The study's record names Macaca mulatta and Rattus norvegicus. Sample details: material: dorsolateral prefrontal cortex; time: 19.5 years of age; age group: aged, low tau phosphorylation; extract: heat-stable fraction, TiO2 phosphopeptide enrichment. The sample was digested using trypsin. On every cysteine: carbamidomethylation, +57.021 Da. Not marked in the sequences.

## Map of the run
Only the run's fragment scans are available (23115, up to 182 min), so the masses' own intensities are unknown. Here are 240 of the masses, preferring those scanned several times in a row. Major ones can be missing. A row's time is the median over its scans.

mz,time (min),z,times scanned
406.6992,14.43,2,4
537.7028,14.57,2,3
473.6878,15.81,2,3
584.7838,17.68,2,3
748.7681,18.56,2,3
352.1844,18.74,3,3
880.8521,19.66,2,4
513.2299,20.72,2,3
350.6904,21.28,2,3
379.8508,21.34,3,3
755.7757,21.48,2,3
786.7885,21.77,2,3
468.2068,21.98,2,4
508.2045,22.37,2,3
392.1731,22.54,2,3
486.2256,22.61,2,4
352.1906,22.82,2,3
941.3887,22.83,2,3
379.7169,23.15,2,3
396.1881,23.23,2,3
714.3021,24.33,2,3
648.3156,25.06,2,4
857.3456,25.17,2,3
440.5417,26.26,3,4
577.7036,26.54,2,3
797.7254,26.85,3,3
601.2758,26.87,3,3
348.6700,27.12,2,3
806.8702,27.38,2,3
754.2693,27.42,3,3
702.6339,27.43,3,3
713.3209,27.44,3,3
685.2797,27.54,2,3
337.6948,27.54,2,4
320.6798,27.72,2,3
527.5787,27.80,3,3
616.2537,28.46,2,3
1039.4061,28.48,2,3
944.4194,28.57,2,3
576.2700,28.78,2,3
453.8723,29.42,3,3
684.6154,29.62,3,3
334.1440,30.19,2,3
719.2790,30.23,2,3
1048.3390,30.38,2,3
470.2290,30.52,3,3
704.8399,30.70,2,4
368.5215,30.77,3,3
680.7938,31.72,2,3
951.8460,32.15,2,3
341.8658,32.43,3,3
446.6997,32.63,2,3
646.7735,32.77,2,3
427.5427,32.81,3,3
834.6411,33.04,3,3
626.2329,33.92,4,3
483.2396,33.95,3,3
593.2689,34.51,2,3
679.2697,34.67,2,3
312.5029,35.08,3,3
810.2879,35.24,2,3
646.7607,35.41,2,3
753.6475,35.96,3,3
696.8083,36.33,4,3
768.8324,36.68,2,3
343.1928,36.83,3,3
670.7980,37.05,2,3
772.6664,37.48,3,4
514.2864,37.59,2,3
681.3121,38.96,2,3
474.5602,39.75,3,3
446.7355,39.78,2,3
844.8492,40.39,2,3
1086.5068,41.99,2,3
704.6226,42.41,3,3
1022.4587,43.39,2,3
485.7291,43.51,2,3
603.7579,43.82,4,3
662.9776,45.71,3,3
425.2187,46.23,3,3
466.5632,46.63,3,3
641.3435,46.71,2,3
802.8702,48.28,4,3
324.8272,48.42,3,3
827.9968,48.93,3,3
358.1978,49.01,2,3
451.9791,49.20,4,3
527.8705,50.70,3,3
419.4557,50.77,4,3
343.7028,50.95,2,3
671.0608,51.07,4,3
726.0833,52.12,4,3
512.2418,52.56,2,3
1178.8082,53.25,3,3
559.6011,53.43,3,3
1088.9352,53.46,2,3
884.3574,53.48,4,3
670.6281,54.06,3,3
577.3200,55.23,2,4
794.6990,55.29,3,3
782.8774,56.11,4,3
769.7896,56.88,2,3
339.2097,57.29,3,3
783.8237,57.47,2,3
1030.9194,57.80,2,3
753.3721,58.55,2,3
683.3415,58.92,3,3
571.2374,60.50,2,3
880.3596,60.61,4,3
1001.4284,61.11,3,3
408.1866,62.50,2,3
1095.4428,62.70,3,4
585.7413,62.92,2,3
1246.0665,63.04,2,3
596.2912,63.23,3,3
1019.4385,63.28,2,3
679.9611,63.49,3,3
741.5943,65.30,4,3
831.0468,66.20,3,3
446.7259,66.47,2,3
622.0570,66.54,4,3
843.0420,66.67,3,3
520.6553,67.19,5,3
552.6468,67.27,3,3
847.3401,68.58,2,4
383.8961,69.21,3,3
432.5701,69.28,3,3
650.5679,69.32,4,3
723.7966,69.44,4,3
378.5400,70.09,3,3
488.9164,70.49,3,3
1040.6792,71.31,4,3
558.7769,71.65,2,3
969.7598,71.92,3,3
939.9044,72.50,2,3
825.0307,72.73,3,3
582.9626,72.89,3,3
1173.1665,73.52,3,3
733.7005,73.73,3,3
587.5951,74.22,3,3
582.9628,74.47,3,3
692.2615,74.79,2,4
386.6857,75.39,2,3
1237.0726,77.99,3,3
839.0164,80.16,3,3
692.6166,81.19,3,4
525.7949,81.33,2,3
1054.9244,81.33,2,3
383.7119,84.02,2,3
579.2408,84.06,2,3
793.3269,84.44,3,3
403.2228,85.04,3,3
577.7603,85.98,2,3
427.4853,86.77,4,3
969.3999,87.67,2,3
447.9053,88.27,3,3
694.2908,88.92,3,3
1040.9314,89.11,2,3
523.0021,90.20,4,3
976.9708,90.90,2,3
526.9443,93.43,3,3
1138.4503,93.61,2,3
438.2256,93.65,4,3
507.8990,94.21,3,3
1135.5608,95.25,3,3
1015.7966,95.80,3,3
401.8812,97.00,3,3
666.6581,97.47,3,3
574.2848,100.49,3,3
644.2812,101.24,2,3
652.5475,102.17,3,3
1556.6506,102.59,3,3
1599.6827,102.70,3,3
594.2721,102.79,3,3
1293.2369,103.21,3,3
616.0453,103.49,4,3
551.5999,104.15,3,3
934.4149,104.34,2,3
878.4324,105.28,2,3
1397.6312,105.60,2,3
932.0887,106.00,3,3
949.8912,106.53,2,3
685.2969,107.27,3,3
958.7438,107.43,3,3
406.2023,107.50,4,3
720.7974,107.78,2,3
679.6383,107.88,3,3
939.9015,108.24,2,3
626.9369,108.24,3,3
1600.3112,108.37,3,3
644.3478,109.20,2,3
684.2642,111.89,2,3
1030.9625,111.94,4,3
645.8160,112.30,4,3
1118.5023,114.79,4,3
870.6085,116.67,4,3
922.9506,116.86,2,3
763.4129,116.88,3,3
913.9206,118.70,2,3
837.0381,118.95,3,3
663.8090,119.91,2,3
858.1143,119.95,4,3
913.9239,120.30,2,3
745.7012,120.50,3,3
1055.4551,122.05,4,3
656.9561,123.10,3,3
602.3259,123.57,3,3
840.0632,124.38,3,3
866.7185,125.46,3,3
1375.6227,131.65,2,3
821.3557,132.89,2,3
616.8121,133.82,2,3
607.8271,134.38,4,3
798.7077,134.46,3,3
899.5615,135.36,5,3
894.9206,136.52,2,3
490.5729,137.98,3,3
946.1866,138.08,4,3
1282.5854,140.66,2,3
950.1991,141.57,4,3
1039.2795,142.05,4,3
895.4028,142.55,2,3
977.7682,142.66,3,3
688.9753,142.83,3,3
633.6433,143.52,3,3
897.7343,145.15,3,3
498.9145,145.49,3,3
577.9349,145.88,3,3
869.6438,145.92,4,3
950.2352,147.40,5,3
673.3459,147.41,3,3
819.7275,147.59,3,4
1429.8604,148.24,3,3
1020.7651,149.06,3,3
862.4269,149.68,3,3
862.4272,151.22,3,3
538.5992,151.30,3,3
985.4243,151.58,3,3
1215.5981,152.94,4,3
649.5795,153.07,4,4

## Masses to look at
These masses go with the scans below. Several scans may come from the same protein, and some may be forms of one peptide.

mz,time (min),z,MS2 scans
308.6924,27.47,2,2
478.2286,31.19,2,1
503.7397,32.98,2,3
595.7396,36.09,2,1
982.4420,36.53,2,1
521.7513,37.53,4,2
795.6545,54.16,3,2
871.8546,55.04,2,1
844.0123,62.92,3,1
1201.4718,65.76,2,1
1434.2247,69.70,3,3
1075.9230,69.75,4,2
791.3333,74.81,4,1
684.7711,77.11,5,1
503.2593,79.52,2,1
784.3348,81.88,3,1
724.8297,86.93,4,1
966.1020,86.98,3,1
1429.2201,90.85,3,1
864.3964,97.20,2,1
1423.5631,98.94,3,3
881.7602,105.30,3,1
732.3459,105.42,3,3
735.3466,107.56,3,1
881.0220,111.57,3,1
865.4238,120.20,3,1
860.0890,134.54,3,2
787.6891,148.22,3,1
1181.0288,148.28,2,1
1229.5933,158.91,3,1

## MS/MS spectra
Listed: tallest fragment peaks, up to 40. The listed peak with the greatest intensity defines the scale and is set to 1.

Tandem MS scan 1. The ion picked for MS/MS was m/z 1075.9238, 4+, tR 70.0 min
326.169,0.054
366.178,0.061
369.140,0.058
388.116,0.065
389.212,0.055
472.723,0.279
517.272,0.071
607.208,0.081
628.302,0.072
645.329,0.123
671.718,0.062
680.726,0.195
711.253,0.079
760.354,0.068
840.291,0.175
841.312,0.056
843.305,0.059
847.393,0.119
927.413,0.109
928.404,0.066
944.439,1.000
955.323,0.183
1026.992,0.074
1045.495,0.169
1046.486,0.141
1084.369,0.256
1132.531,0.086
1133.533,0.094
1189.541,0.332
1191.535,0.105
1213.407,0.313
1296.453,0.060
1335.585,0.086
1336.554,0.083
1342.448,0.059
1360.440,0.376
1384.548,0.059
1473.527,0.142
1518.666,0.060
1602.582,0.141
Marked peaks:
  389.212 y3
  517.272 y4
  645.329 y5
  760.354 y6
  847.393 y7
  944.439 y8
  472.723 y8^2+
  1045.495 y9
  1132.531 y10
  1189.541 y11
  1518.666 y14
  366.178 b3
  711.253 b6
  840.291 b7
  955.323 b8
  1084.369 b9
  1213.407 b10
  607.208 b10^2+
  1360.440 b11
  680.726 b11^2+
  1473.527 b12
  1602.582 b13
  628.302 y5-NH3
  927.413 y8-NH3
  1296.453 b11-CH4SO
  1342.448 b11-H2O
  671.718 b11-H2O^2+
  843.305 b14-H2O^2+
  1133.533 y10 13C
Candidate: DLHDDDEDEEM(+15.99)LETADGESM(+15.99)NTEESNQGSTPSDQQQNK
Confidence in the match: high

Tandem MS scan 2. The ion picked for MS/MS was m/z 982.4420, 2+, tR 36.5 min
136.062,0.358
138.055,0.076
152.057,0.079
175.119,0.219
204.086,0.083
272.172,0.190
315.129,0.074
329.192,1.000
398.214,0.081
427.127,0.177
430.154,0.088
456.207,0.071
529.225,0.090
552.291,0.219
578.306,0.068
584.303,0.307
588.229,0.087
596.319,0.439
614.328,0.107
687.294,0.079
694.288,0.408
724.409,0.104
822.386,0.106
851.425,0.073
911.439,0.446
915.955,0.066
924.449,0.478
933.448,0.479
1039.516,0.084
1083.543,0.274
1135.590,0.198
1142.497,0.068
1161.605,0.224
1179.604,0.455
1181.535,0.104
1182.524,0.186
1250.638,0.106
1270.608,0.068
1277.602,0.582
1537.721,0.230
Marked peaks:
  175.119 y1
  329.192 y3
  694.288 y6
  822.386 y7
  529.225 b5
  687.294 b7
  1142.497 b11
  398.214 y4-H3PO4
  596.319 y6-H3PO4
  724.409 y7-H3PO4
  1179.604 y11-H3PO4
  1250.638 y12-H3PO4
  1537.721 b15-H3PO4
  933.448 prec-H3PO4^2+
  315.129 int GEQ
  430.154 int GEQD
  456.207 int PTQE
  584.303 int PTQEK
Candidate: VGEQDSAPTQEKPTS(+79.97)PGR
Confidence in the match: fairly high

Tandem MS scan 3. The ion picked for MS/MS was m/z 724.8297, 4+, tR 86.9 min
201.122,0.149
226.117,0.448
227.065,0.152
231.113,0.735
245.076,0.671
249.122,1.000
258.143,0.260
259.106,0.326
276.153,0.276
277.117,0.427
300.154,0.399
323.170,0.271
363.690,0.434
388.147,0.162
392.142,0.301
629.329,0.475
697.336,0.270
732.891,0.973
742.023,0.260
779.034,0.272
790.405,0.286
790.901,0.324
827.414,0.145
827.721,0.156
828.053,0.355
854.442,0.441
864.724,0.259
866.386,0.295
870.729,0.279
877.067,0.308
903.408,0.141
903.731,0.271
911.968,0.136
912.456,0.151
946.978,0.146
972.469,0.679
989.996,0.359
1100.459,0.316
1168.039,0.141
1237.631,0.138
Marked peaks:
  276.153 y2
  629.329 y5
  363.690 y6^2+
  827.414 y7
  1237.631 y11
  732.891 y13^2+
  790.405 y14^2+
  854.442 y15^2+
  911.968 y16^2+
  866.386 y22^3+
  300.154 b3
  258.143 y2-H2O
  946.978 y17-NH3^2+
  989.996 y18-H3PO4^2+
  323.170 int PPQ
  392.142 int FED
  790.901 y14^2+ 13C
Candidate: GIEFEDES(+79.97)SDKDARPALETPPQQEK
Confidence in the match: low
Other contenders: GIEFEDESS(+79.97)DKDARPALETPPQQEK (very low)

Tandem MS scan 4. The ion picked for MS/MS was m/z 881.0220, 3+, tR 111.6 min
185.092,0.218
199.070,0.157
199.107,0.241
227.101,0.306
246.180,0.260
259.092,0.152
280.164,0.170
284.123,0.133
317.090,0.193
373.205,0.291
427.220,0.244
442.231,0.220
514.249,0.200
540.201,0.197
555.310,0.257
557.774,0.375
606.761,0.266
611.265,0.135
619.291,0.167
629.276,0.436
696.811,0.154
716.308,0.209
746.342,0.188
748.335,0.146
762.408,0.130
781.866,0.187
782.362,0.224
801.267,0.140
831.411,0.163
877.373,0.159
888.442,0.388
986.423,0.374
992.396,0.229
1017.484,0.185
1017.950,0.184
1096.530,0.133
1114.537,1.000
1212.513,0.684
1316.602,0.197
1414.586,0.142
Marked peaks:
  373.205 y3
  540.201 y4
  986.423 y8
  1212.513 y10
  606.761 y10^2+
  1414.586 y12
  801.267 b7
  442.231 y4-H3PO4
  555.310 y5-H3PO4
  831.411 y7-H3PO4
  888.442 y8-H3PO4
  1017.484 y9-H3PO4
  1114.537 y10-H3PO4
  557.774 y10-H3PO4^2+
  1316.602 y12-H3PO4
  317.090 b3-H2O
  185.092 int SP
  199.107 int PE-CO
  227.101 int PE
  284.123 int PEG
  427.220 int PSIE
  514.249 int PSIES
  629.276 int PSIESD
Candidate: SSCSEYSPSIESDPEGFEIS(+79.97)PEK
Confidence in the match: fairly high

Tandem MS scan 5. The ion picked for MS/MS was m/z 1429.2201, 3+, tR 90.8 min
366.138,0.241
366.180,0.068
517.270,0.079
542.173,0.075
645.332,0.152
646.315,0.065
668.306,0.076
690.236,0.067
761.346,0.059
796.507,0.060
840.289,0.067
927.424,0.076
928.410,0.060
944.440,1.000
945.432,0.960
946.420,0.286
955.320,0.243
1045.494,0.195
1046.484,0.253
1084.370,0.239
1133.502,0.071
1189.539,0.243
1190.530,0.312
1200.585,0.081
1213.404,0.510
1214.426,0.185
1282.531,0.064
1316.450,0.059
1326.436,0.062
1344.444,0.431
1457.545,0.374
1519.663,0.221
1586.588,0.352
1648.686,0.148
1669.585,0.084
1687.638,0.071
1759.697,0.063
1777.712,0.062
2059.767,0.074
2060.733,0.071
Against scan 1, this peptide measures about 15.03 Da lighter. The peaks in common include that scan's b3, b7, b8, b9, b10 and y4.
Marked peaks:
  517.270 y4
  646.315 y5
  761.346 y6
  945.432 y8
  1046.484 y9
  1133.502 y10
  1190.530 y11
  1519.663 y14
  1648.686 y15
  1777.712 y16
  366.180 b3
  840.289 b7
  955.320 b8
  1084.370 b9
  1213.404 b10
  1344.444 b11
  1457.545 b12
  1586.588 b13
  1687.638 b14
  2059.767 b18
  927.424 y8-H2O
  928.410 y8-NH3
  1326.436 b11-H2O
  1669.585 b14-H2O
Candidate: DLHDDDEDEEMLETADGESM(+15.99)NTEESNQGSTPSDQ(+0.98)QQNK
Confidence in the match: medium
Other contenders: DLHDDDEDEEMLETADGESM(+15.99)NTEESNQGSTPSDQQQN(+0.98)K (very low); DLHDDDEDEEMLETADGESM(+15.99)NTEESNQGSTPSDQQQ(+0.98)NK (very low)

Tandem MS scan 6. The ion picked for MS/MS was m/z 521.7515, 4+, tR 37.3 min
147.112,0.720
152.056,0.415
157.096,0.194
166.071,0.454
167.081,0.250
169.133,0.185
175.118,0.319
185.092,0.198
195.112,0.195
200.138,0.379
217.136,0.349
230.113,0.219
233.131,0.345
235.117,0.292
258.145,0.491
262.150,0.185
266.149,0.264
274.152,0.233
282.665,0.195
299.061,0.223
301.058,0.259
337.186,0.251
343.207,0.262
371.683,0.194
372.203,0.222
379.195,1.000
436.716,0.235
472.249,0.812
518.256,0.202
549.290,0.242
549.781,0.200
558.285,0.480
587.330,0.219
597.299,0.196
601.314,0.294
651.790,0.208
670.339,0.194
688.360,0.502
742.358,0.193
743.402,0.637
Marked peaks:
  147.112 y1
  518.256 y4
  743.402 y6
  372.203 y6^2+
  549.290 y9^2+
  274.152 b7^3+
  258.145 y2-NH3
  558.285 b10-H3PO4^2+
  597.299 int PKDQQ
Candidate: KTQPHEVS(+79.97)PEQPKDQQK
Confidence in the match: medium
Other contenders: KT(+79.97)QPHEVSPEQPKDQQK (very low)

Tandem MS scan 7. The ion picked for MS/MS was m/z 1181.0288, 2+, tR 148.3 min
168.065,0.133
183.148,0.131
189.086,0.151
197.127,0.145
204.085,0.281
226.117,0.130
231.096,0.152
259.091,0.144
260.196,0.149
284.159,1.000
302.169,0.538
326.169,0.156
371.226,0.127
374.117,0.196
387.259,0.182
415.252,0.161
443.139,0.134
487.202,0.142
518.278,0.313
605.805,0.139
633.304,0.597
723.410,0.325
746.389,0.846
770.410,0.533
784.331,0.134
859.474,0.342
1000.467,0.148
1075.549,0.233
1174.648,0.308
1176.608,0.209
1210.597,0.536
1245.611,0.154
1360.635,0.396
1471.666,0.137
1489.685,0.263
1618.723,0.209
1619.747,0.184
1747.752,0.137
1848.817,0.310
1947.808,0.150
Marked peaks:
  260.196 y2
  518.278 y4
  633.304 y5
  746.389 y6
  859.474 y7
  1075.549 y9
  189.086 b2
  302.169 b3
  415.252 b4
  371.226 y3-H2O
  1245.611 y11-H3PO4
  1360.635 y12-H3PO4
  1489.685 y13-H3PO4
  1618.723 y14-H3PO4
  1747.752 y15-H3PO4
  1848.817 y16-H3PO4
  284.159 b3-H2O
  387.259 a4
  231.096 int TE
  259.091 int EE
  374.117 int EED
  487.202 int LDEE
Candidate: TSLITEEEDS(+79.97)TSEILDEELK
Confidence in the match: fairly high
Other contenders: TSLITEEEDST(+79.97)SEILDEELK (very low)

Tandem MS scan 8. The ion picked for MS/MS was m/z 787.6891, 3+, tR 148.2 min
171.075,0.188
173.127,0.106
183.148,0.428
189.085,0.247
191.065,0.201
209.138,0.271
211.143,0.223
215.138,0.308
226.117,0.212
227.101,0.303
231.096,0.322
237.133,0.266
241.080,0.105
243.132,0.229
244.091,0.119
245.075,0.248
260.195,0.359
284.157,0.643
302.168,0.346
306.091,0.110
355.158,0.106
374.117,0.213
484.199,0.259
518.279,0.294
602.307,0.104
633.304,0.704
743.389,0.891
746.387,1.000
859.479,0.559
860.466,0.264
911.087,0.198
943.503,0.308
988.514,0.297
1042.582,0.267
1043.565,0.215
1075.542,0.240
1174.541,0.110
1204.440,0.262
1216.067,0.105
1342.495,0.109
Same neutral mass as scan 7, at another charge and at about the same time. Recurring here: scan 7's b2, b3, y2, y4, y5, y6 and y9.
Marked peaks:
  260.195 y2
  518.279 y4
  633.304 y5
  746.387 y6
  988.514 y8
  1075.542 y9
  189.085 b2
  302.168 b3
  171.075 b2-H2O
  284.157 b3-H2O
  215.138 int IT
  231.096 int TE
  243.132 int EI
  245.075 int ED
  374.117 int EED
Candidate: TSLITEEEDS(+79.97)TSEILDEELK
Confidence in the match: low
Other contenders: TSLIT(+79.97)EEEDSTSEILDEELK (very low); TSLITEEEDST(+79.97)SEILDEELK (very low)

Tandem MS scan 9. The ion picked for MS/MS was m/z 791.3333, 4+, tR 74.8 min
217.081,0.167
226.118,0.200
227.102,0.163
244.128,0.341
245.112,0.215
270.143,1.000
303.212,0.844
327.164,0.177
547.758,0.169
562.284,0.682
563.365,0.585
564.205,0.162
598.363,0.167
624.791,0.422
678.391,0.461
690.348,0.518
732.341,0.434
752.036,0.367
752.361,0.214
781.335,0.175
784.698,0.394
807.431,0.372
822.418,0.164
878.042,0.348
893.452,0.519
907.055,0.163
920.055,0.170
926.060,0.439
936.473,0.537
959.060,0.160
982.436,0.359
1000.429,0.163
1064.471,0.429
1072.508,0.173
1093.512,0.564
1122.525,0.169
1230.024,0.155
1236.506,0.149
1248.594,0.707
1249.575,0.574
Marked peaks:
  303.212 y2
  563.365 y4
  678.391 y5
  807.431 y6
  936.473 y7
  1122.525 y9
  781.335 y13^2+
  624.791 y11-H3PO4^2+
  732.341 y13-H3PO4^2+
  982.436 y17-H3PO4^2+
  270.143 b3-H2O
  327.164 b4-H2O
  226.118 int SVG-H2O
  244.128 int SVG
Candidate: TSVGSSSSDEYKQEDSQGS(+79.97)GEEEDFIRK as its M+1 isotope
Confidence in the match: fairly high

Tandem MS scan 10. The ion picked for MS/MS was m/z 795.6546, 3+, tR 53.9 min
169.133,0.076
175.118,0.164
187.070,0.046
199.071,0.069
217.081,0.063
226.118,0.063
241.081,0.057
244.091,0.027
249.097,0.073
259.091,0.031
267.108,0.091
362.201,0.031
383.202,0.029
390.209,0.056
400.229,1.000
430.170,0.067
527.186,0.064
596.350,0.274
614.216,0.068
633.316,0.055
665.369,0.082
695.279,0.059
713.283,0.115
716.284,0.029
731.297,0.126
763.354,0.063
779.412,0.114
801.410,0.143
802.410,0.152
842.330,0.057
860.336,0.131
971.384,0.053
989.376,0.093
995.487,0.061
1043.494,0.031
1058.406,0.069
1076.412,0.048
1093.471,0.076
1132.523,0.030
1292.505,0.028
Marked peaks:
  175.118 y1
  400.229 y3
  596.350 y5
  763.354 y6
  1093.471 y9
  267.108 b2
  430.170 b3
  731.297 b6
  860.336 b7
  989.376 b8
  1076.412 b9
  383.202 y3-NH3
  665.369 y6-H3PO4
  779.412 y7-H3PO4
  390.209 y7-H3PO4^2+
  995.487 y9-H3PO4
  249.097 b2-H2O
  527.186 b4-H2O
  614.216 b5-H2O
  713.283 b6-H2O
  842.330 b7-H2O
  1058.406 b9-H2O
  199.071 int ES-H2O
  217.081 int ES
  226.118 int PQ
  241.081 int EE-H2O
  244.091 int EN
  259.091 int EE
Candidate: EHYDSVEESSESENS(+79.97)PVPQR
Confidence in the match: high

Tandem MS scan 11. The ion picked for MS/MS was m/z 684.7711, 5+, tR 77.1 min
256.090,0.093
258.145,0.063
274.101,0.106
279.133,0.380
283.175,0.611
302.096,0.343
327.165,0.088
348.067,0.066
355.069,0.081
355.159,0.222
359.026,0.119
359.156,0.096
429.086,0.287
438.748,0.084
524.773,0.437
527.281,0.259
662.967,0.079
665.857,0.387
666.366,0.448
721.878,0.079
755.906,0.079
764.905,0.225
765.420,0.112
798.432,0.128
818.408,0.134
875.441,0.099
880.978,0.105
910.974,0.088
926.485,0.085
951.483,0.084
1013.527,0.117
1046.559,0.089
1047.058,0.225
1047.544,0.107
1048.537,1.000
Marked peaks:
  527.281 y5
  951.483 y9
  1048.537 y10
  524.773 y10^2+
  665.857 y13^2+
  764.905 y15^2+
  1046.559 y20^2+
  274.101 b3
  798.432 b8
  926.485 b9
  1013.527 b10
  880.978 b17^2+
  258.145 y2-H2O
  755.906 y15-H2O^2+
  256.090 b3-H2O
  355.159 b4-H2O
  283.175 int PGK
  327.165 int QPT
  1047.058 y20^2+ 13C
Candidate: GESVKPSLQSPSKPPIQQPTPGKPPAQQPGPEK as its M+3 isotope
Confidence in the match: medium
Other contenders: GESVKPSLQSPSKPPIQQ(+0.98)PTPGKPPAQQPGPEK as its M+2 isotope (very low)

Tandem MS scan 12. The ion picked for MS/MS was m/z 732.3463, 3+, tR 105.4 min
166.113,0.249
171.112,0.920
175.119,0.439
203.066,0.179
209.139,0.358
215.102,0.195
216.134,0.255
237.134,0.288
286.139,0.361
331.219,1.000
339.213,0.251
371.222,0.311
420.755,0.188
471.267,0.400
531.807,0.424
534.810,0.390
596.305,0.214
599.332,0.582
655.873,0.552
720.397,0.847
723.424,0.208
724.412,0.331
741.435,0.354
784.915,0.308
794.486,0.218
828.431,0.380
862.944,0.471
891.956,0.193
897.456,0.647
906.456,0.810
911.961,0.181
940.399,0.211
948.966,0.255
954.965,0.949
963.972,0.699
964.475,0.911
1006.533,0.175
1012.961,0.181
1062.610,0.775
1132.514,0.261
Marked peaks:
  175.119 y1
  331.219 y2
  166.113 y2^2+
  741.435 y6
  371.222 y6^2+
  420.755 y7^2+
  534.810 y9^2+
  599.332 y10^2+
  655.873 y11^2+
  720.397 y12^2+
  784.915 y13^2+
  828.431 y14^2+
  1012.961 y17^2+
  171.112 b2
  286.139 b3
  723.424 y6-H2O
  724.412 y6-NH3
  862.944 y15-H3PO4^2+
  906.456 y16-H3PO4^2+
  963.972 y17-H3PO4^2+
  203.066 int DS
  215.102 int VD
  964.475 y17-H3PO4^2+ 13C
Candidate: AVDSS(+79.97)SEEIEVEVPVVDRR
Confidence in the match: fairly high

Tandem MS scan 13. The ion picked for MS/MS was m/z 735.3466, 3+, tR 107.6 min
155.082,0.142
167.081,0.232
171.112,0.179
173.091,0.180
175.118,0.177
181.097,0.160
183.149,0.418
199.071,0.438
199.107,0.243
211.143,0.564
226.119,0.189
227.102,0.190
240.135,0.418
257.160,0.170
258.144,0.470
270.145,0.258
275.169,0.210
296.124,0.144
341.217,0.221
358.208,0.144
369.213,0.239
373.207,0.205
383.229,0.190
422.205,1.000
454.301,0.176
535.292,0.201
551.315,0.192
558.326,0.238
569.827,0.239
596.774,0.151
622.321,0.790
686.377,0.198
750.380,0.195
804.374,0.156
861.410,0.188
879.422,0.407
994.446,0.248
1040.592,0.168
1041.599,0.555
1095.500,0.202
Marked peaks:
  275.169 y2
  422.205 y3
  535.292 y4
  622.321 y5
  750.380 y6
  879.422 y7
  994.446 y8
  1095.500 y9
  596.774 y10^2+
  211.143 b2
  383.229 b4
  257.160 y2-H2O
  258.144 y2-NH3
  358.208 y3-CH4SO
  558.326 y5-CH4SO
  686.377 y6-CH4SO
  861.410 y7-H2O
  551.315 b6-H2O
  183.149 a2
  155.082 int TA-H2O
  171.112 int AV
  173.091 int TA
  181.097 int PT-H2O
  199.107 int PT
  270.145 int PTA
  369.213 int PTAV
Candidate: LPTAVSLYS(+79.97)PTDEQSIM(+15.99)QK
Confidence in the match: medium
Other contenders: LPTAVS(+79.97)LYSPTDEQSIM(+15.99)QK (very low)

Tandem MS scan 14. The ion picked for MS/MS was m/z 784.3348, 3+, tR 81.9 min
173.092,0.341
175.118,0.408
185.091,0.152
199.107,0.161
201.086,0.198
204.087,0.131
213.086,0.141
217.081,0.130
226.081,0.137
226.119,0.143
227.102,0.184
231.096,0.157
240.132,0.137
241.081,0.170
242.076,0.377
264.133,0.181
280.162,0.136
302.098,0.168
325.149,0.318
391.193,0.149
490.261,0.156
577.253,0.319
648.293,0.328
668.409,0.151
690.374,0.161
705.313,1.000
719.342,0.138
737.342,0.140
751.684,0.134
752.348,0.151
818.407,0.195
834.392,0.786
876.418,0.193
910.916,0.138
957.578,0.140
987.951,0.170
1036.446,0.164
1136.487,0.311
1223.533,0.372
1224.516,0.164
Marked peaks:
  175.118 y1
  391.193 y3
  577.253 y5
  648.293 y6
  705.313 y7
  818.407 y8
  1136.487 y11
  1223.533 y12
  737.342 y14^2+
  834.392 y16^2+
  1036.446 y20-H2O^2+
  242.076 b3-H2O
  185.091 int DP-CO
  213.086 int DP
  217.081 int ES
Candidate: GSDPGTS(+79.97)PPHLSTCGLGAGEESR as its M+2 isotope
Confidence in the match: low
Other contenders: GS(+79.97)DPGTSPPHLSTCGLGAGEESR as its M+2 isotope (very low); GSDPGT(+79.97)SPPHLSTCGLGAGEESR as its M+2 isotope (very low)

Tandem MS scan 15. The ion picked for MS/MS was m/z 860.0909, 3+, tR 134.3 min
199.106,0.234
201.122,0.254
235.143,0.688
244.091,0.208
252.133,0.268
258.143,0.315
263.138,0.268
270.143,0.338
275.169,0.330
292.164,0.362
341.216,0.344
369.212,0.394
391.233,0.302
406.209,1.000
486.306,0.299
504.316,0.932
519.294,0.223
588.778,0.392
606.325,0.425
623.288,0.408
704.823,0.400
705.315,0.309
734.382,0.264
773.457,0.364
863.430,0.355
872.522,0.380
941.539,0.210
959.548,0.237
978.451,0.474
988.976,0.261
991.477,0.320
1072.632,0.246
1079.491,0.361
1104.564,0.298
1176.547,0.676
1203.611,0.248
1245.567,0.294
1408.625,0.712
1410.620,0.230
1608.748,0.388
Marked peaks:
  275.169 y2
  406.209 y3
  519.294 y4
  606.325 y5
  734.382 y6
  863.430 y7
  978.451 y8
  1079.491 y9
  1176.547 y10
  588.778 y10^2+
  263.138 b2
  391.233 b3
  504.316 b4
  773.457 b7
  872.522 b8
  959.548 b9
  1072.632 b10
  258.143 y2-NH3
  1245.567 y11-H3PO4
  623.288 y11-H3PO4^2+
  1408.625 y12-H3PO4
  704.823 y12-H3PO4^2+
  1608.748 y14-H3PO4
  988.976 y18-H3PO4^2+
  486.306 b4-H2O
  941.539 b9-H2O
  235.143 a2
  199.106 int PT
  201.122 int SL
  252.133 int PTA-H2O
  270.143 int PTA
  292.164 int YK
  369.212 int PTAV
Candidate: VYKLPTAVSLYS(+79.97)PTDEQSIMQK
Confidence in the match: high

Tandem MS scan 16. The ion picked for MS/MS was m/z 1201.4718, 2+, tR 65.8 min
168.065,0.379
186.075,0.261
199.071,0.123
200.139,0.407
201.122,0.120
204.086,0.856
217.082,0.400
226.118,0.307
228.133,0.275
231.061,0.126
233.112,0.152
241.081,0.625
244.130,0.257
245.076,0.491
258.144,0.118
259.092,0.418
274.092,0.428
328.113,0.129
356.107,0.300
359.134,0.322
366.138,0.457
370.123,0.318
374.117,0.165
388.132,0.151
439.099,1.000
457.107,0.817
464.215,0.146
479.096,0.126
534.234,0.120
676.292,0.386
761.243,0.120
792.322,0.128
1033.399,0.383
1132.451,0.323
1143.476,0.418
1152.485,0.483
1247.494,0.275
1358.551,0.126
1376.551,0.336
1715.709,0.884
Marked peaks:
  534.234 y4
  792.322 y6
  217.082 b2
  258.144 y2-H2O
  1033.399 y9-H3PO4
  1132.451 y10-H3PO4
  1247.494 y11-H3PO4
  1376.551 y12-H3PO4
  1715.709 y15-H3PO4
  199.071 b2-H2O
  328.113 b3-H2O
  1152.485 prec-H3PO4^2+
  356.107 int DEE-H2O
  370.123 int EEE-H2O
  374.117 int DEE
  388.132 int EEE
Candidate: ESEDKPEIEDVGS(+79.97)DEEEEEK
Confidence in the match: fairly high

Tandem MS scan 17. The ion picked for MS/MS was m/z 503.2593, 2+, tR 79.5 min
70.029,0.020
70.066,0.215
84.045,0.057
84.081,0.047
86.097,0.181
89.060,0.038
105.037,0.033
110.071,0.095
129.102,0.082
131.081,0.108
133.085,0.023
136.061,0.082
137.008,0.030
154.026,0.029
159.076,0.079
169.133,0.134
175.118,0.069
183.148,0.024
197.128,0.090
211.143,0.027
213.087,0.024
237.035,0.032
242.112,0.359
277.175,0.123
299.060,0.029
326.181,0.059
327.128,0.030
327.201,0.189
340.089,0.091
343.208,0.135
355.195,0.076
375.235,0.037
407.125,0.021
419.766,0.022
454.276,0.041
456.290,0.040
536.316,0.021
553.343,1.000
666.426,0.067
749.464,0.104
Marked peaks:
  175.118 y1
  343.208 y3
  456.290 y4
  553.343 y5
  277.175 y5^2+
  666.426 y6
  159.076 b2
  340.089 b3
  326.181 y3-NH3
  536.316 y5-NH3
  749.464 y7-H3PO4
  375.235 y7-H3PO4^2+
  242.112 b3-H3PO4
  355.195 b4-H3PO4
  131.081 a2
  183.148 int LP-CO
  211.143 int LP
  70.066 immonium P
  86.097 immonium L/I
Candidate: SAT(+79.97)LPLPAR
Confidence in the match: high

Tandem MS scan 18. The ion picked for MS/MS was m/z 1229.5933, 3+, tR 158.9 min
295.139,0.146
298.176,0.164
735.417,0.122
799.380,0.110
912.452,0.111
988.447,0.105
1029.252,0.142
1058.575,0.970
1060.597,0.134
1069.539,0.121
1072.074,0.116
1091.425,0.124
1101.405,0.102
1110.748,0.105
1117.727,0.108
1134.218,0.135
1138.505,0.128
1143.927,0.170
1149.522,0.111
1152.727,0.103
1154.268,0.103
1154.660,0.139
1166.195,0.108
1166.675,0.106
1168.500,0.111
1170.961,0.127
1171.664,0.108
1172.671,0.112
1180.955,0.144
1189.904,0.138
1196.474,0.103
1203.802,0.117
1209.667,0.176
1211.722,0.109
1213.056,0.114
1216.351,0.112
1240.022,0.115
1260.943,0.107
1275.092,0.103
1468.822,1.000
Marked peaks:
  1058.575 y9
  1171.664 y10
  1468.822 y13
  295.139 b3-H3PO4
  988.447 b10-H3PO4
  298.176 int IPS
  1172.671 y10 13C
Candidate: S(+79.97)PQGLSDTGYSSDGISSSLGEIPSLIPTDEKDILK
Confidence in the match: low

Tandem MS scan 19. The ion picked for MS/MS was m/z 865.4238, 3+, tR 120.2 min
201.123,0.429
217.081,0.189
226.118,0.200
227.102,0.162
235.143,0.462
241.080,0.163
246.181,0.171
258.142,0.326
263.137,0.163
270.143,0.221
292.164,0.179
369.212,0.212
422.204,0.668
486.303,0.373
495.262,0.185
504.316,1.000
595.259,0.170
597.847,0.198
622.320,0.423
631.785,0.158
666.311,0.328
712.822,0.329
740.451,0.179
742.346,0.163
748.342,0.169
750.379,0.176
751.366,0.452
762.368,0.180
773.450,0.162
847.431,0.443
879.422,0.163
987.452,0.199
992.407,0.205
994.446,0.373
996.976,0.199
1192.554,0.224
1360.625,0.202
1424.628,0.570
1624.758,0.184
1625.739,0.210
Compared with scan 15, this peptide measures about 16.00 Da heavier. Recurring here: that scan's b2, b4 and b7. Moved by the same mass: that scan's y3 to 422.204, y5 to 622.320, y6 to 750.379, y7 to 879.422, y8 to 994.446.
Marked peaks:
  422.204 y3
  622.320 y5
  750.379 y6
  879.422 y7
  994.446 y8
  1192.554 y10
  263.137 b2
  504.316 b4
  773.450 b7
  258.142 y2-NH3
  1424.628 y12-H3PO4
  712.822 y12-H3PO4^2+
  1624.758 y14-H3PO4
  996.976 y18-H3PO4^2+
  486.303 b4-H2O
  235.143 a2
  201.123 int SL
  217.081 int TD
  270.143 int PTA
  292.164 int YK
  369.212 int PTAV
Candidate: VYKLPTAVSLYS(+79.97)PTDEQSIM(+15.99)QK
Confidence in the match: fairly high

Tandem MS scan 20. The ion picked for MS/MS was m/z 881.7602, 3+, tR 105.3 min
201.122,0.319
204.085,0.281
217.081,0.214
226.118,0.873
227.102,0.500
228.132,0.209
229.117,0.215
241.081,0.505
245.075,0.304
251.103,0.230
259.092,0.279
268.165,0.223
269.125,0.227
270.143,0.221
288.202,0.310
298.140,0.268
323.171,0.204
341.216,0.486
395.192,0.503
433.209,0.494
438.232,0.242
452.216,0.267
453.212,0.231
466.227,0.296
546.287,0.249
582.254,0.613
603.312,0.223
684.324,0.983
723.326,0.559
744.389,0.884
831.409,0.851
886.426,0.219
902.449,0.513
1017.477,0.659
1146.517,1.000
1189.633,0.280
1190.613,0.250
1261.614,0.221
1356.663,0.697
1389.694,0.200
Marked peaks:
  288.202 y2
  546.287 y4
  744.389 y6
  831.409 y7
  902.449 y8
  1017.477 y9
  1146.517 y10
  1356.663 y12
  269.125 b2-NH3
  438.232 b8-H2O^2+
  1189.633 b11-H3PO4
  684.324 b12-NH3^2+
  217.081 int ED-CO
  228.132 int NL
  241.081 int EE-H2O
  245.075 int ED
  259.092 int EE
Candidate: ERPKTPPSNLS(+79.97)PIEDASPTEELR
Confidence in the match: low
Other contenders: ERPKT(+79.97)PPSNLSPIEDASPTEELR (very low); ERPKTPPS(+79.97)NLSPIEDASPTEELR (very low)

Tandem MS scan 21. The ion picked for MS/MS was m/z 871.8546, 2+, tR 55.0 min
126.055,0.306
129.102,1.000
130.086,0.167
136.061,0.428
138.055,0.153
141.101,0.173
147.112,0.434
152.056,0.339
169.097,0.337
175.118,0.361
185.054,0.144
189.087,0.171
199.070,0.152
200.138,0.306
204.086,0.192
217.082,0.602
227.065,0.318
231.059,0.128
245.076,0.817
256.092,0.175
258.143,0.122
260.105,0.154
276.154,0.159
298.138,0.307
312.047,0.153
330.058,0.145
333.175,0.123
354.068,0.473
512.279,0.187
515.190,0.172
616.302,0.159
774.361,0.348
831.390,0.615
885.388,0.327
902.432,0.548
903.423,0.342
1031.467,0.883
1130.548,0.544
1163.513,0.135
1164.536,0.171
Marked peaks:
  175.118 y1
  616.302 y6
  774.361 y8
  831.390 y9
  902.432 y10
  1031.467 y11
  1130.548 y12
  354.068 b3
  256.092 b3-H3PO4
  515.190 b5-H3PO4
Candidate: S(+79.97)GEMQVEAGGTSPAGER
Confidence in the match: high

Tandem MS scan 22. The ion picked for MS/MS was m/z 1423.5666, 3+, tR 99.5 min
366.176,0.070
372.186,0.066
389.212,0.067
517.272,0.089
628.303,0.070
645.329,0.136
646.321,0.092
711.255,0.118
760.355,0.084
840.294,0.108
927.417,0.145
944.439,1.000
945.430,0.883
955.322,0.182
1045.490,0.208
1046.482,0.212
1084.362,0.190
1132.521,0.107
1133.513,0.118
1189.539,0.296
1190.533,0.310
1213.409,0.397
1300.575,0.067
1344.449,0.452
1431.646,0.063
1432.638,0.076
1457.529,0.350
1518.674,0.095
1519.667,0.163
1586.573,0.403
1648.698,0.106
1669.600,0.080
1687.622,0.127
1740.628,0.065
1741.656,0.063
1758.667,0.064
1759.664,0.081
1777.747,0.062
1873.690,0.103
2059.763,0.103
Relative to scan 1, the neutral mass is about 31.99 Da lighter. Shared peaks include scan 1's y4, y5, y6, y8, y9, y10, y11 and y14.
Marked peaks:
  389.212 y3
  517.272 y4
  645.329 y5
  760.355 y6
  944.439 y8
  1045.490 y9
  1132.521 y10
  1189.539 y11
  1431.646 y13
  1518.674 y14
  366.176 b3
  711.255 b6
  840.294 b7
  955.322 b8
  1084.362 b9
  1213.409 b10
  1344.449 b11
  1457.529 b12
  1586.573 b13
  1687.622 b14
  1758.667 b15
  1873.690 b16
  2059.763 b18
  372.186 y3-NH3
  628.303 y5-NH3
  927.417 y8-NH3
  1300.575 y12-NH3
  1669.600 b14-H2O
  1190.533 y11 13C
  1432.638 y13 13C
  1519.667 y14 13C
  1759.664 b15 13C
Candidate: DLHDDDEDEEMLETADGESMNTEESNQGSTPSDQQQNK
Confidence in the match: high

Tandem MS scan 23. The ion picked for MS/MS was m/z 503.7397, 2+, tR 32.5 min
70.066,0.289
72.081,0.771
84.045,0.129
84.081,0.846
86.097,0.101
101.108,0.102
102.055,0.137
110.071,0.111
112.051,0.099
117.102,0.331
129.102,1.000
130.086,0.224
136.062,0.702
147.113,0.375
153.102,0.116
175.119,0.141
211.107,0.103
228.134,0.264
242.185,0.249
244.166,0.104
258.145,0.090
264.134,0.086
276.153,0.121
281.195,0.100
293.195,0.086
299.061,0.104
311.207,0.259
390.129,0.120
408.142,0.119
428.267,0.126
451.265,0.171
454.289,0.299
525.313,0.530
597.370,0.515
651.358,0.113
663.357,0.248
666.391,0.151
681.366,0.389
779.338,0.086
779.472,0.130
Marked peaks:
  175.119 y1
  525.313 y5
  779.338 y7
  228.134 b2
  681.366 y7-H3PO4
  211.107 b2-NH3
  70.066 immonium P
  72.081 immonium V
  84.045 immonium Q-NH3
Candidate: VQSS(+79.97)PPVGR
Confidence in the match: low
Other contenders: VQS(+79.97)SPPVGR (low)

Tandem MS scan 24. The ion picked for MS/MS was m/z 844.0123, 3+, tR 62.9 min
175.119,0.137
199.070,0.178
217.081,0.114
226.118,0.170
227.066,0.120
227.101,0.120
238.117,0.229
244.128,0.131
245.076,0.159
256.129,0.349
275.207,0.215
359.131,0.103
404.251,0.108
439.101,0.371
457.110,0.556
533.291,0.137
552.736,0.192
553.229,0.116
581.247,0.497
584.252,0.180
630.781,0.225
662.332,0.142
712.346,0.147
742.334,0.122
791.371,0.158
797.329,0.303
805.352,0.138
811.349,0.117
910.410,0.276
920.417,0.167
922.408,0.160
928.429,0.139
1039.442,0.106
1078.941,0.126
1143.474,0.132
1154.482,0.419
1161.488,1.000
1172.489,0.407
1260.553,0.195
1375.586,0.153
Compared with scan 16, the neutral mass is about 128.09 Da heavier. Recurring here: scan 16's b2. Shifted by that mass: that scan's y4 to 662.332 (y5 here), y6 to 920.417 (y7 here).
Marked peaks:
  275.207 y2
  404.251 y3
  533.291 y4
  662.332 y5
  791.371 y6
  920.417 y7
  217.081 b2
  928.429 b8
  1172.489 b10
  552.736 y9-H3PO4^2+
  1161.488 y10-H3PO4
  581.247 y10-H3PO4^2+
  1260.553 y11-H3PO4
  630.781 y11-H3PO4^2+
  1375.586 y12-H3PO4
  922.408 y16-H3PO4^2+
  199.070 b2-H2O
  797.329 b7-H2O
  910.410 b8-H2O
  1154.482 b10-H2O
  1143.474 b20-H3PO4^2+
  811.349 prec-H3PO4^3+
  227.066 int ED-H2O
  227.101 int PE
  244.128 int DK
  245.076 int ED
  584.252 int PEIED
Candidate: ESEDKPEIEDVGS(+79.97)DEEEEEKK
Confidence in the match: high

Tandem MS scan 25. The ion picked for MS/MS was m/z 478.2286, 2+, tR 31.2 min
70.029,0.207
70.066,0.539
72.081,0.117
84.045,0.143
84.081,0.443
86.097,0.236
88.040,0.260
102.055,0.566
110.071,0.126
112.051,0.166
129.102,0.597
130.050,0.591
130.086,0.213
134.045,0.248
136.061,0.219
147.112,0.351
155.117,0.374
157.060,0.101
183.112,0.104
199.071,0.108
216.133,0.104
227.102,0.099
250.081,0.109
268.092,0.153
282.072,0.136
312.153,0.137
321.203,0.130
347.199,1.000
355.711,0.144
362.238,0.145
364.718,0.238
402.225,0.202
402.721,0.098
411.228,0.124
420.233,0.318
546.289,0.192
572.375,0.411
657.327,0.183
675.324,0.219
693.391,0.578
Marked peaks:
  147.112 y1
  362.238 y3
  572.375 y5
  130.050 b1
  129.102 y1-H2O
  130.086 y1-NH3
  321.203 y6-H3PO4^2+
  364.718 y7-H3PO4^2+
  199.071 b2-H2O
  102.055 a1
  70.066 immonium P
  84.081 immonium K-NH3
  86.097 immonium L/I
Candidate: (+42.01)-SSS(+79.97)PLSKK
Confidence in the match: fairly high

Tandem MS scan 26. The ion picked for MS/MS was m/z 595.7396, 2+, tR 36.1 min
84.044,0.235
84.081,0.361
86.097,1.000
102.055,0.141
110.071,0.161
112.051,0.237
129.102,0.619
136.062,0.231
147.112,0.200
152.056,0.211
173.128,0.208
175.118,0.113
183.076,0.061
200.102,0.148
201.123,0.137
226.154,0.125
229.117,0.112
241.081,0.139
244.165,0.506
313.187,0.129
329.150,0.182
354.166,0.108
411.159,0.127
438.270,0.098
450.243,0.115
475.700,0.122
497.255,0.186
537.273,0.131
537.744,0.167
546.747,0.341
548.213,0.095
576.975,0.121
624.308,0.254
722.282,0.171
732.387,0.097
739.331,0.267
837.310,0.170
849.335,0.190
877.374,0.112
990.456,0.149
Marked peaks:
  147.112 y1
  244.165 y2
  411.159 y3
  548.213 y4
  722.282 y6
  837.310 y7
  475.700 y8^2+
  241.081 b2
  354.166 b3
  129.102 y1-H2O
  226.154 y2-H2O
  313.187 y3-H3PO4
  450.243 y4-H3PO4
  537.273 y5-H3PO4
  624.308 y6-H3PO4
  739.331 y7-H3PO4
  849.335 b8-H3PO4
  84.044 a1
  546.747 prec-H3PO4^2+
  201.123 int LD-CO
  229.117 int LD
  84.081 immonium K-NH3
  86.097 immonium L/I
  102.055 immonium E
  110.071 immonium H
Candidate: (-17.03)-QELDSSHS(+79.97)PK
Confidence in the match: high

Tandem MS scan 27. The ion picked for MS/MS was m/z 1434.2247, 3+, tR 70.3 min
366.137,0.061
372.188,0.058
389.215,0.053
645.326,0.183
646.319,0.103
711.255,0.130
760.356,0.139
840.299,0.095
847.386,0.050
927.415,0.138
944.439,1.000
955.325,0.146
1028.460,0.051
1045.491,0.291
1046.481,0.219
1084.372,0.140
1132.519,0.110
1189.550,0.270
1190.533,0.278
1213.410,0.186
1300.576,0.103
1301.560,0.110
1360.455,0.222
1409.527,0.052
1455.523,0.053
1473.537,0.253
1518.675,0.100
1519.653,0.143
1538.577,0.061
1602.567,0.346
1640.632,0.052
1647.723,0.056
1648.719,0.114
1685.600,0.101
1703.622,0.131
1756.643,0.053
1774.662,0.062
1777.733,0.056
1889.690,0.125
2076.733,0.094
Same neutral mass as scan 1, in a different charge state and at about the same time. The peaks in common include that scan's y5, y6, y7, y8, y9, y10, y11 and y14.
Marked peaks:
  389.215 y3
  645.326 y5
  760.356 y6
  847.386 y7
  944.439 y8
  1045.491 y9
  1132.519 y10
  1189.550 y11
  1518.675 y14
  1647.723 y15
  711.255 b6
  840.299 b7
  955.325 b8
  1084.372 b9
  1213.410 b10
  1360.455 b11
  1473.537 b12
  1602.567 b13
  1703.622 b14
  1774.662 b15
  1889.690 b16
  372.188 y3-NH3
  927.415 y8-NH3
  1028.460 y9-NH3
  1300.576 y12-NH3
  1409.527 b12-CH4SO
  1455.523 b12-H2O
  1538.577 b13-CH4SO
  1685.600 b14-H2O
  1756.643 b15-H2O
Candidate: DLHDDDEDEEM(+15.99)LETADGESM(+15.99)NTEESNQGSTPSDQQQNK
Confidence in the match: high

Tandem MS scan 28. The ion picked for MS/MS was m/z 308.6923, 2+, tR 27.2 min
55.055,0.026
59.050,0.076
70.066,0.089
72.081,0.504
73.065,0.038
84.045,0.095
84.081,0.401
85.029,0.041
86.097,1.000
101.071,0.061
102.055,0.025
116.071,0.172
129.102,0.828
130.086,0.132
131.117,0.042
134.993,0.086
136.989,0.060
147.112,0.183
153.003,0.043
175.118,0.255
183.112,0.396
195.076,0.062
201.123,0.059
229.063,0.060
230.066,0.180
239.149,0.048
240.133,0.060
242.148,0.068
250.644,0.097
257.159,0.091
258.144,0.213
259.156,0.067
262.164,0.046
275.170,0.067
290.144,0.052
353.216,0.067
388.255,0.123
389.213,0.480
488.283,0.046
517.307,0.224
Marked peaks:
  147.112 y1
  275.170 y3
  488.283 y6
  129.102 y1-H2O
  130.086 y1-NH3
  201.123 y2-NH3
  257.159 y3-H2O
  258.144 y3-NH3
  183.112 b2-NH3
  84.081 immonium K-NH3
Candidate: KAAAGAK
Confidence in the match: fairly high

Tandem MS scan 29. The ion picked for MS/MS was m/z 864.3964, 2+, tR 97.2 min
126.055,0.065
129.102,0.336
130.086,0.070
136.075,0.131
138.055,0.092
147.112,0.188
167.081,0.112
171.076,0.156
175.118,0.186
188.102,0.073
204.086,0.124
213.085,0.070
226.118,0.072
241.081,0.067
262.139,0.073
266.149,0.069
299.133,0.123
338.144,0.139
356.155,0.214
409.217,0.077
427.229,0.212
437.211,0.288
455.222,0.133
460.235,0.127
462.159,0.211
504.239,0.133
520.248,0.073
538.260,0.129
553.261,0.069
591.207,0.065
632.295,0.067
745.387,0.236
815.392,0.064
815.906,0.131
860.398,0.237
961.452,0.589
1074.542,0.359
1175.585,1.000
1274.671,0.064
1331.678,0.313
Marked peaks:
  175.118 y1
  504.239 y4
  632.295 y5
  745.387 y6
  860.398 y7
  961.452 y8
  1074.542 y9
  1175.585 y10
  1274.671 y11
  1331.678 y12
  171.076 b2-H3PO4
  299.133 b3-H3PO4
  356.155 b4-H3PO4
  455.222 b5-H3PO4
  815.392 prec-H3PO4^2+
Candidate: S(+79.97)TQGVTLTDLQEAER
Confidence in the match: low
Other contenders: ST(+79.97)QGVTLTDLQEAER (very low)

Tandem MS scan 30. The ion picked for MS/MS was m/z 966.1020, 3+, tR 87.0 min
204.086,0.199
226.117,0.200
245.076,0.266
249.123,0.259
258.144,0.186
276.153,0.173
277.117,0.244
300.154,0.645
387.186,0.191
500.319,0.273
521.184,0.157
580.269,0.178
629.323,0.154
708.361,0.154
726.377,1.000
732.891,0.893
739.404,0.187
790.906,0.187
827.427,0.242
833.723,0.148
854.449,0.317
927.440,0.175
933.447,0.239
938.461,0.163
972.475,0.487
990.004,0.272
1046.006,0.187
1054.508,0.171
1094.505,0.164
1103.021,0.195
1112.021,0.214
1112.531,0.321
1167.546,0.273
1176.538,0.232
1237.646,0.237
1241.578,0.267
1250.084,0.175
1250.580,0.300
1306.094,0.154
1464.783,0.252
Marked peaks:
  276.153 y2
  629.323 y5
  726.377 y6
  827.427 y7
  1237.646 y11
  1464.783 y13
  732.891 y13^2+
  854.449 y15^2+
  300.154 b3
  258.144 y2-H2O
  387.186 y3-NH3
  708.361 y6-H2O
  938.461 y8-H2O
  990.004 y18-H3PO4^2+
  1054.508 y19-H3PO4^2+
  1094.505 y19-H2O^2+
  1112.021 y20-H3PO4^2+
  1176.538 y21-H3PO4^2+
  1250.084 y22-H3PO4^2+
  933.447 prec-H3PO4^3+
  226.117 int PQ
  245.076 int ED
  249.123 int EF-CO
  277.117 int EF
  521.184 int EFED
  580.269 int PPQQE
  1112.531 y20-H3PO4^2+ 13C
  1250.580 y22-H3PO4^2+ 13C
Candidate: GIEFEDES(+79.97)SDKDARPALETPPQQEK
Confidence in the match: low
Other contenders: GIEFEDESS(+79.97)DKDARPALETPPQQEK (low)

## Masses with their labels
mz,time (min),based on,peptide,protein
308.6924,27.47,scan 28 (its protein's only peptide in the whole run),KAAAGAK,SLC16A6 (rests on one peptide)
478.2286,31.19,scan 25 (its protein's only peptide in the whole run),(+42.01)-SSS(+79.97)PLSKK,Uba1 (rests on one peptide)
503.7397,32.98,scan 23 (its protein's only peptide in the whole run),VQSS(+79.97)PPVGR (site uncertain),Transforming acidic coiled-coil-containing protein C-terminal domain-containing protein (G7N1A4) (rests on one peptide)
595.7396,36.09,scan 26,(-17.03)-QELDSSHS(+79.97)PK,PCLO
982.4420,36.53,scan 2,VGEQDSAPTQEKPTS(+79.97)PGR,SORBS1
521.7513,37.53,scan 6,KTQPHEVS(+79.97)PEQPKDQQK (site uncertain),PCLO
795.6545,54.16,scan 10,EHYDSVEESSESENS(+79.97)PVPQR,PCLO
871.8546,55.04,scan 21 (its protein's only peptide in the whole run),S(+79.97)GEMQVEAGGTSPAGER,SORCS3 (rests on one peptide)
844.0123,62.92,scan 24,ESEDKPEIEDVGS(+79.97)DEEEEEKK,HSP90AA1
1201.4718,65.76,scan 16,ESEDKPEIEDVGS(+79.97)DEEEEEK,HSP90AA1
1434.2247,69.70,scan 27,DLHDDDEDEEM(+15.99)LETADGESM(+15.99)NTEESNQGSTPSDQQQNK,PPP1R2
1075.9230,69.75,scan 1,DLHDDDEDEEM(+15.99)LETADGESM(+15.99)NTEESNQGSTPSDQQQNK,PPP1R2
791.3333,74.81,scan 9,TSVGSSSSDEYKQEDSQGS(+79.97)GEEEDFIRK as its M+1 isotope,PCLO
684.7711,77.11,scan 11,GESVKPSLQSPSKPPIQQPTPGKPPAQQPGPEK as its M+3 isotope (uncertain),PCLO
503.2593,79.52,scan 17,SAT(+79.97)LPLPAR,SORBS1
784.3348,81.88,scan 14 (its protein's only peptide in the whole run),GSDPGTS(+79.97)PPHLSTCGLGAGEESR as its M+2 isotope (site uncertain),WNK2 (rests on one peptide)
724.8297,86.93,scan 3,GIEFEDES(+79.97)SDKDARPALETPPQQEK (site uncertain),FAM169A
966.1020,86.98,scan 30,GIEFEDES(+79.97)SDKDARPALETPPQQEK (site uncertain),FAM169A
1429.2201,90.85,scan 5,DLHDDDEDEEMLETADGESM(+15.99)NTEESNQGSTPSDQ(+0.98)QQNK (site uncertain),PPP1R2
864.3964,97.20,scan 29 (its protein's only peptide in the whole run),S(+79.97)TQGVTLTDLQEAER (site uncertain),PPP1R12B (rests on one peptide)
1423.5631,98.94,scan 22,DLHDDDEDEEMLETADGESMNTEESNQGSTPSDQQQNK,PPP1R2
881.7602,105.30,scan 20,ERPKTPPSNLS(+79.97)PIEDASPTEELR (site uncertain),PCLO
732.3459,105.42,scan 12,AVDSS(+79.97)SEEIEVEVPVVDRR,FAM169A
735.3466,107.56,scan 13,LPTAVSLYS(+79.97)PTDEQSIM(+15.99)QK (site uncertain),PCLO
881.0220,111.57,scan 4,SSCSEYSPSIESDPEGFEIS(+79.97)PEK,PCLO
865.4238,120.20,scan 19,VYKLPTAVSLYS(+79.97)PTDEQSIM(+15.99)QK,PCLO
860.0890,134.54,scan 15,VYKLPTAVSLYS(+79.97)PTDEQSIMQK,PCLO
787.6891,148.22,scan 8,TSLITEEEDS(+79.97)TSEILDEELK (site uncertain),FAM169A
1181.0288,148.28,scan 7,TSLITEEEDS(+79.97)TSEILDEELK (site uncertain),FAM169A
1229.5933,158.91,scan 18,S(+79.97)PQGLSDTGYSSDGISSSLGEIPSLIPTDEKDILK (only a guess),"PCLO, if the peptide is right"

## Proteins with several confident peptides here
- Scans 2 and 17: 2 peptides of Sorbin and SH3 domain containing 1 (SORBS1, A0A5F8AKS6). These scans cover residues 213-230 and 372-380 of its 1404 residues.
- Scans 3, 7, 8, 12 and 30: 3 peptides of Family with sequence similarity 169 member A (FAM169A, G7MUR4). These scans cover residues 391-415, 438-457 and 632-650 of its 670 residues.
- Scans 4, 6, 9, 10, 11, 13, 15, 19, 20 and 26: 9 peptides of Protein piccolo (PCLO, F7HKA9). These scans cover residues 85-94, 291-323, 1413-1429, 1486-1505, 1509-1536, 1799-1821, 1832-1854 and 1861-1882 of its 5181 residues. Scan 18 may belong here too.
- Scans 16 and 24: 2 peptides of Heat shock protein 90 alpha family class A member 1 (HSP90AA1, A0A5F8ARZ4). These scans cover residues 251-271 of its 733 residues.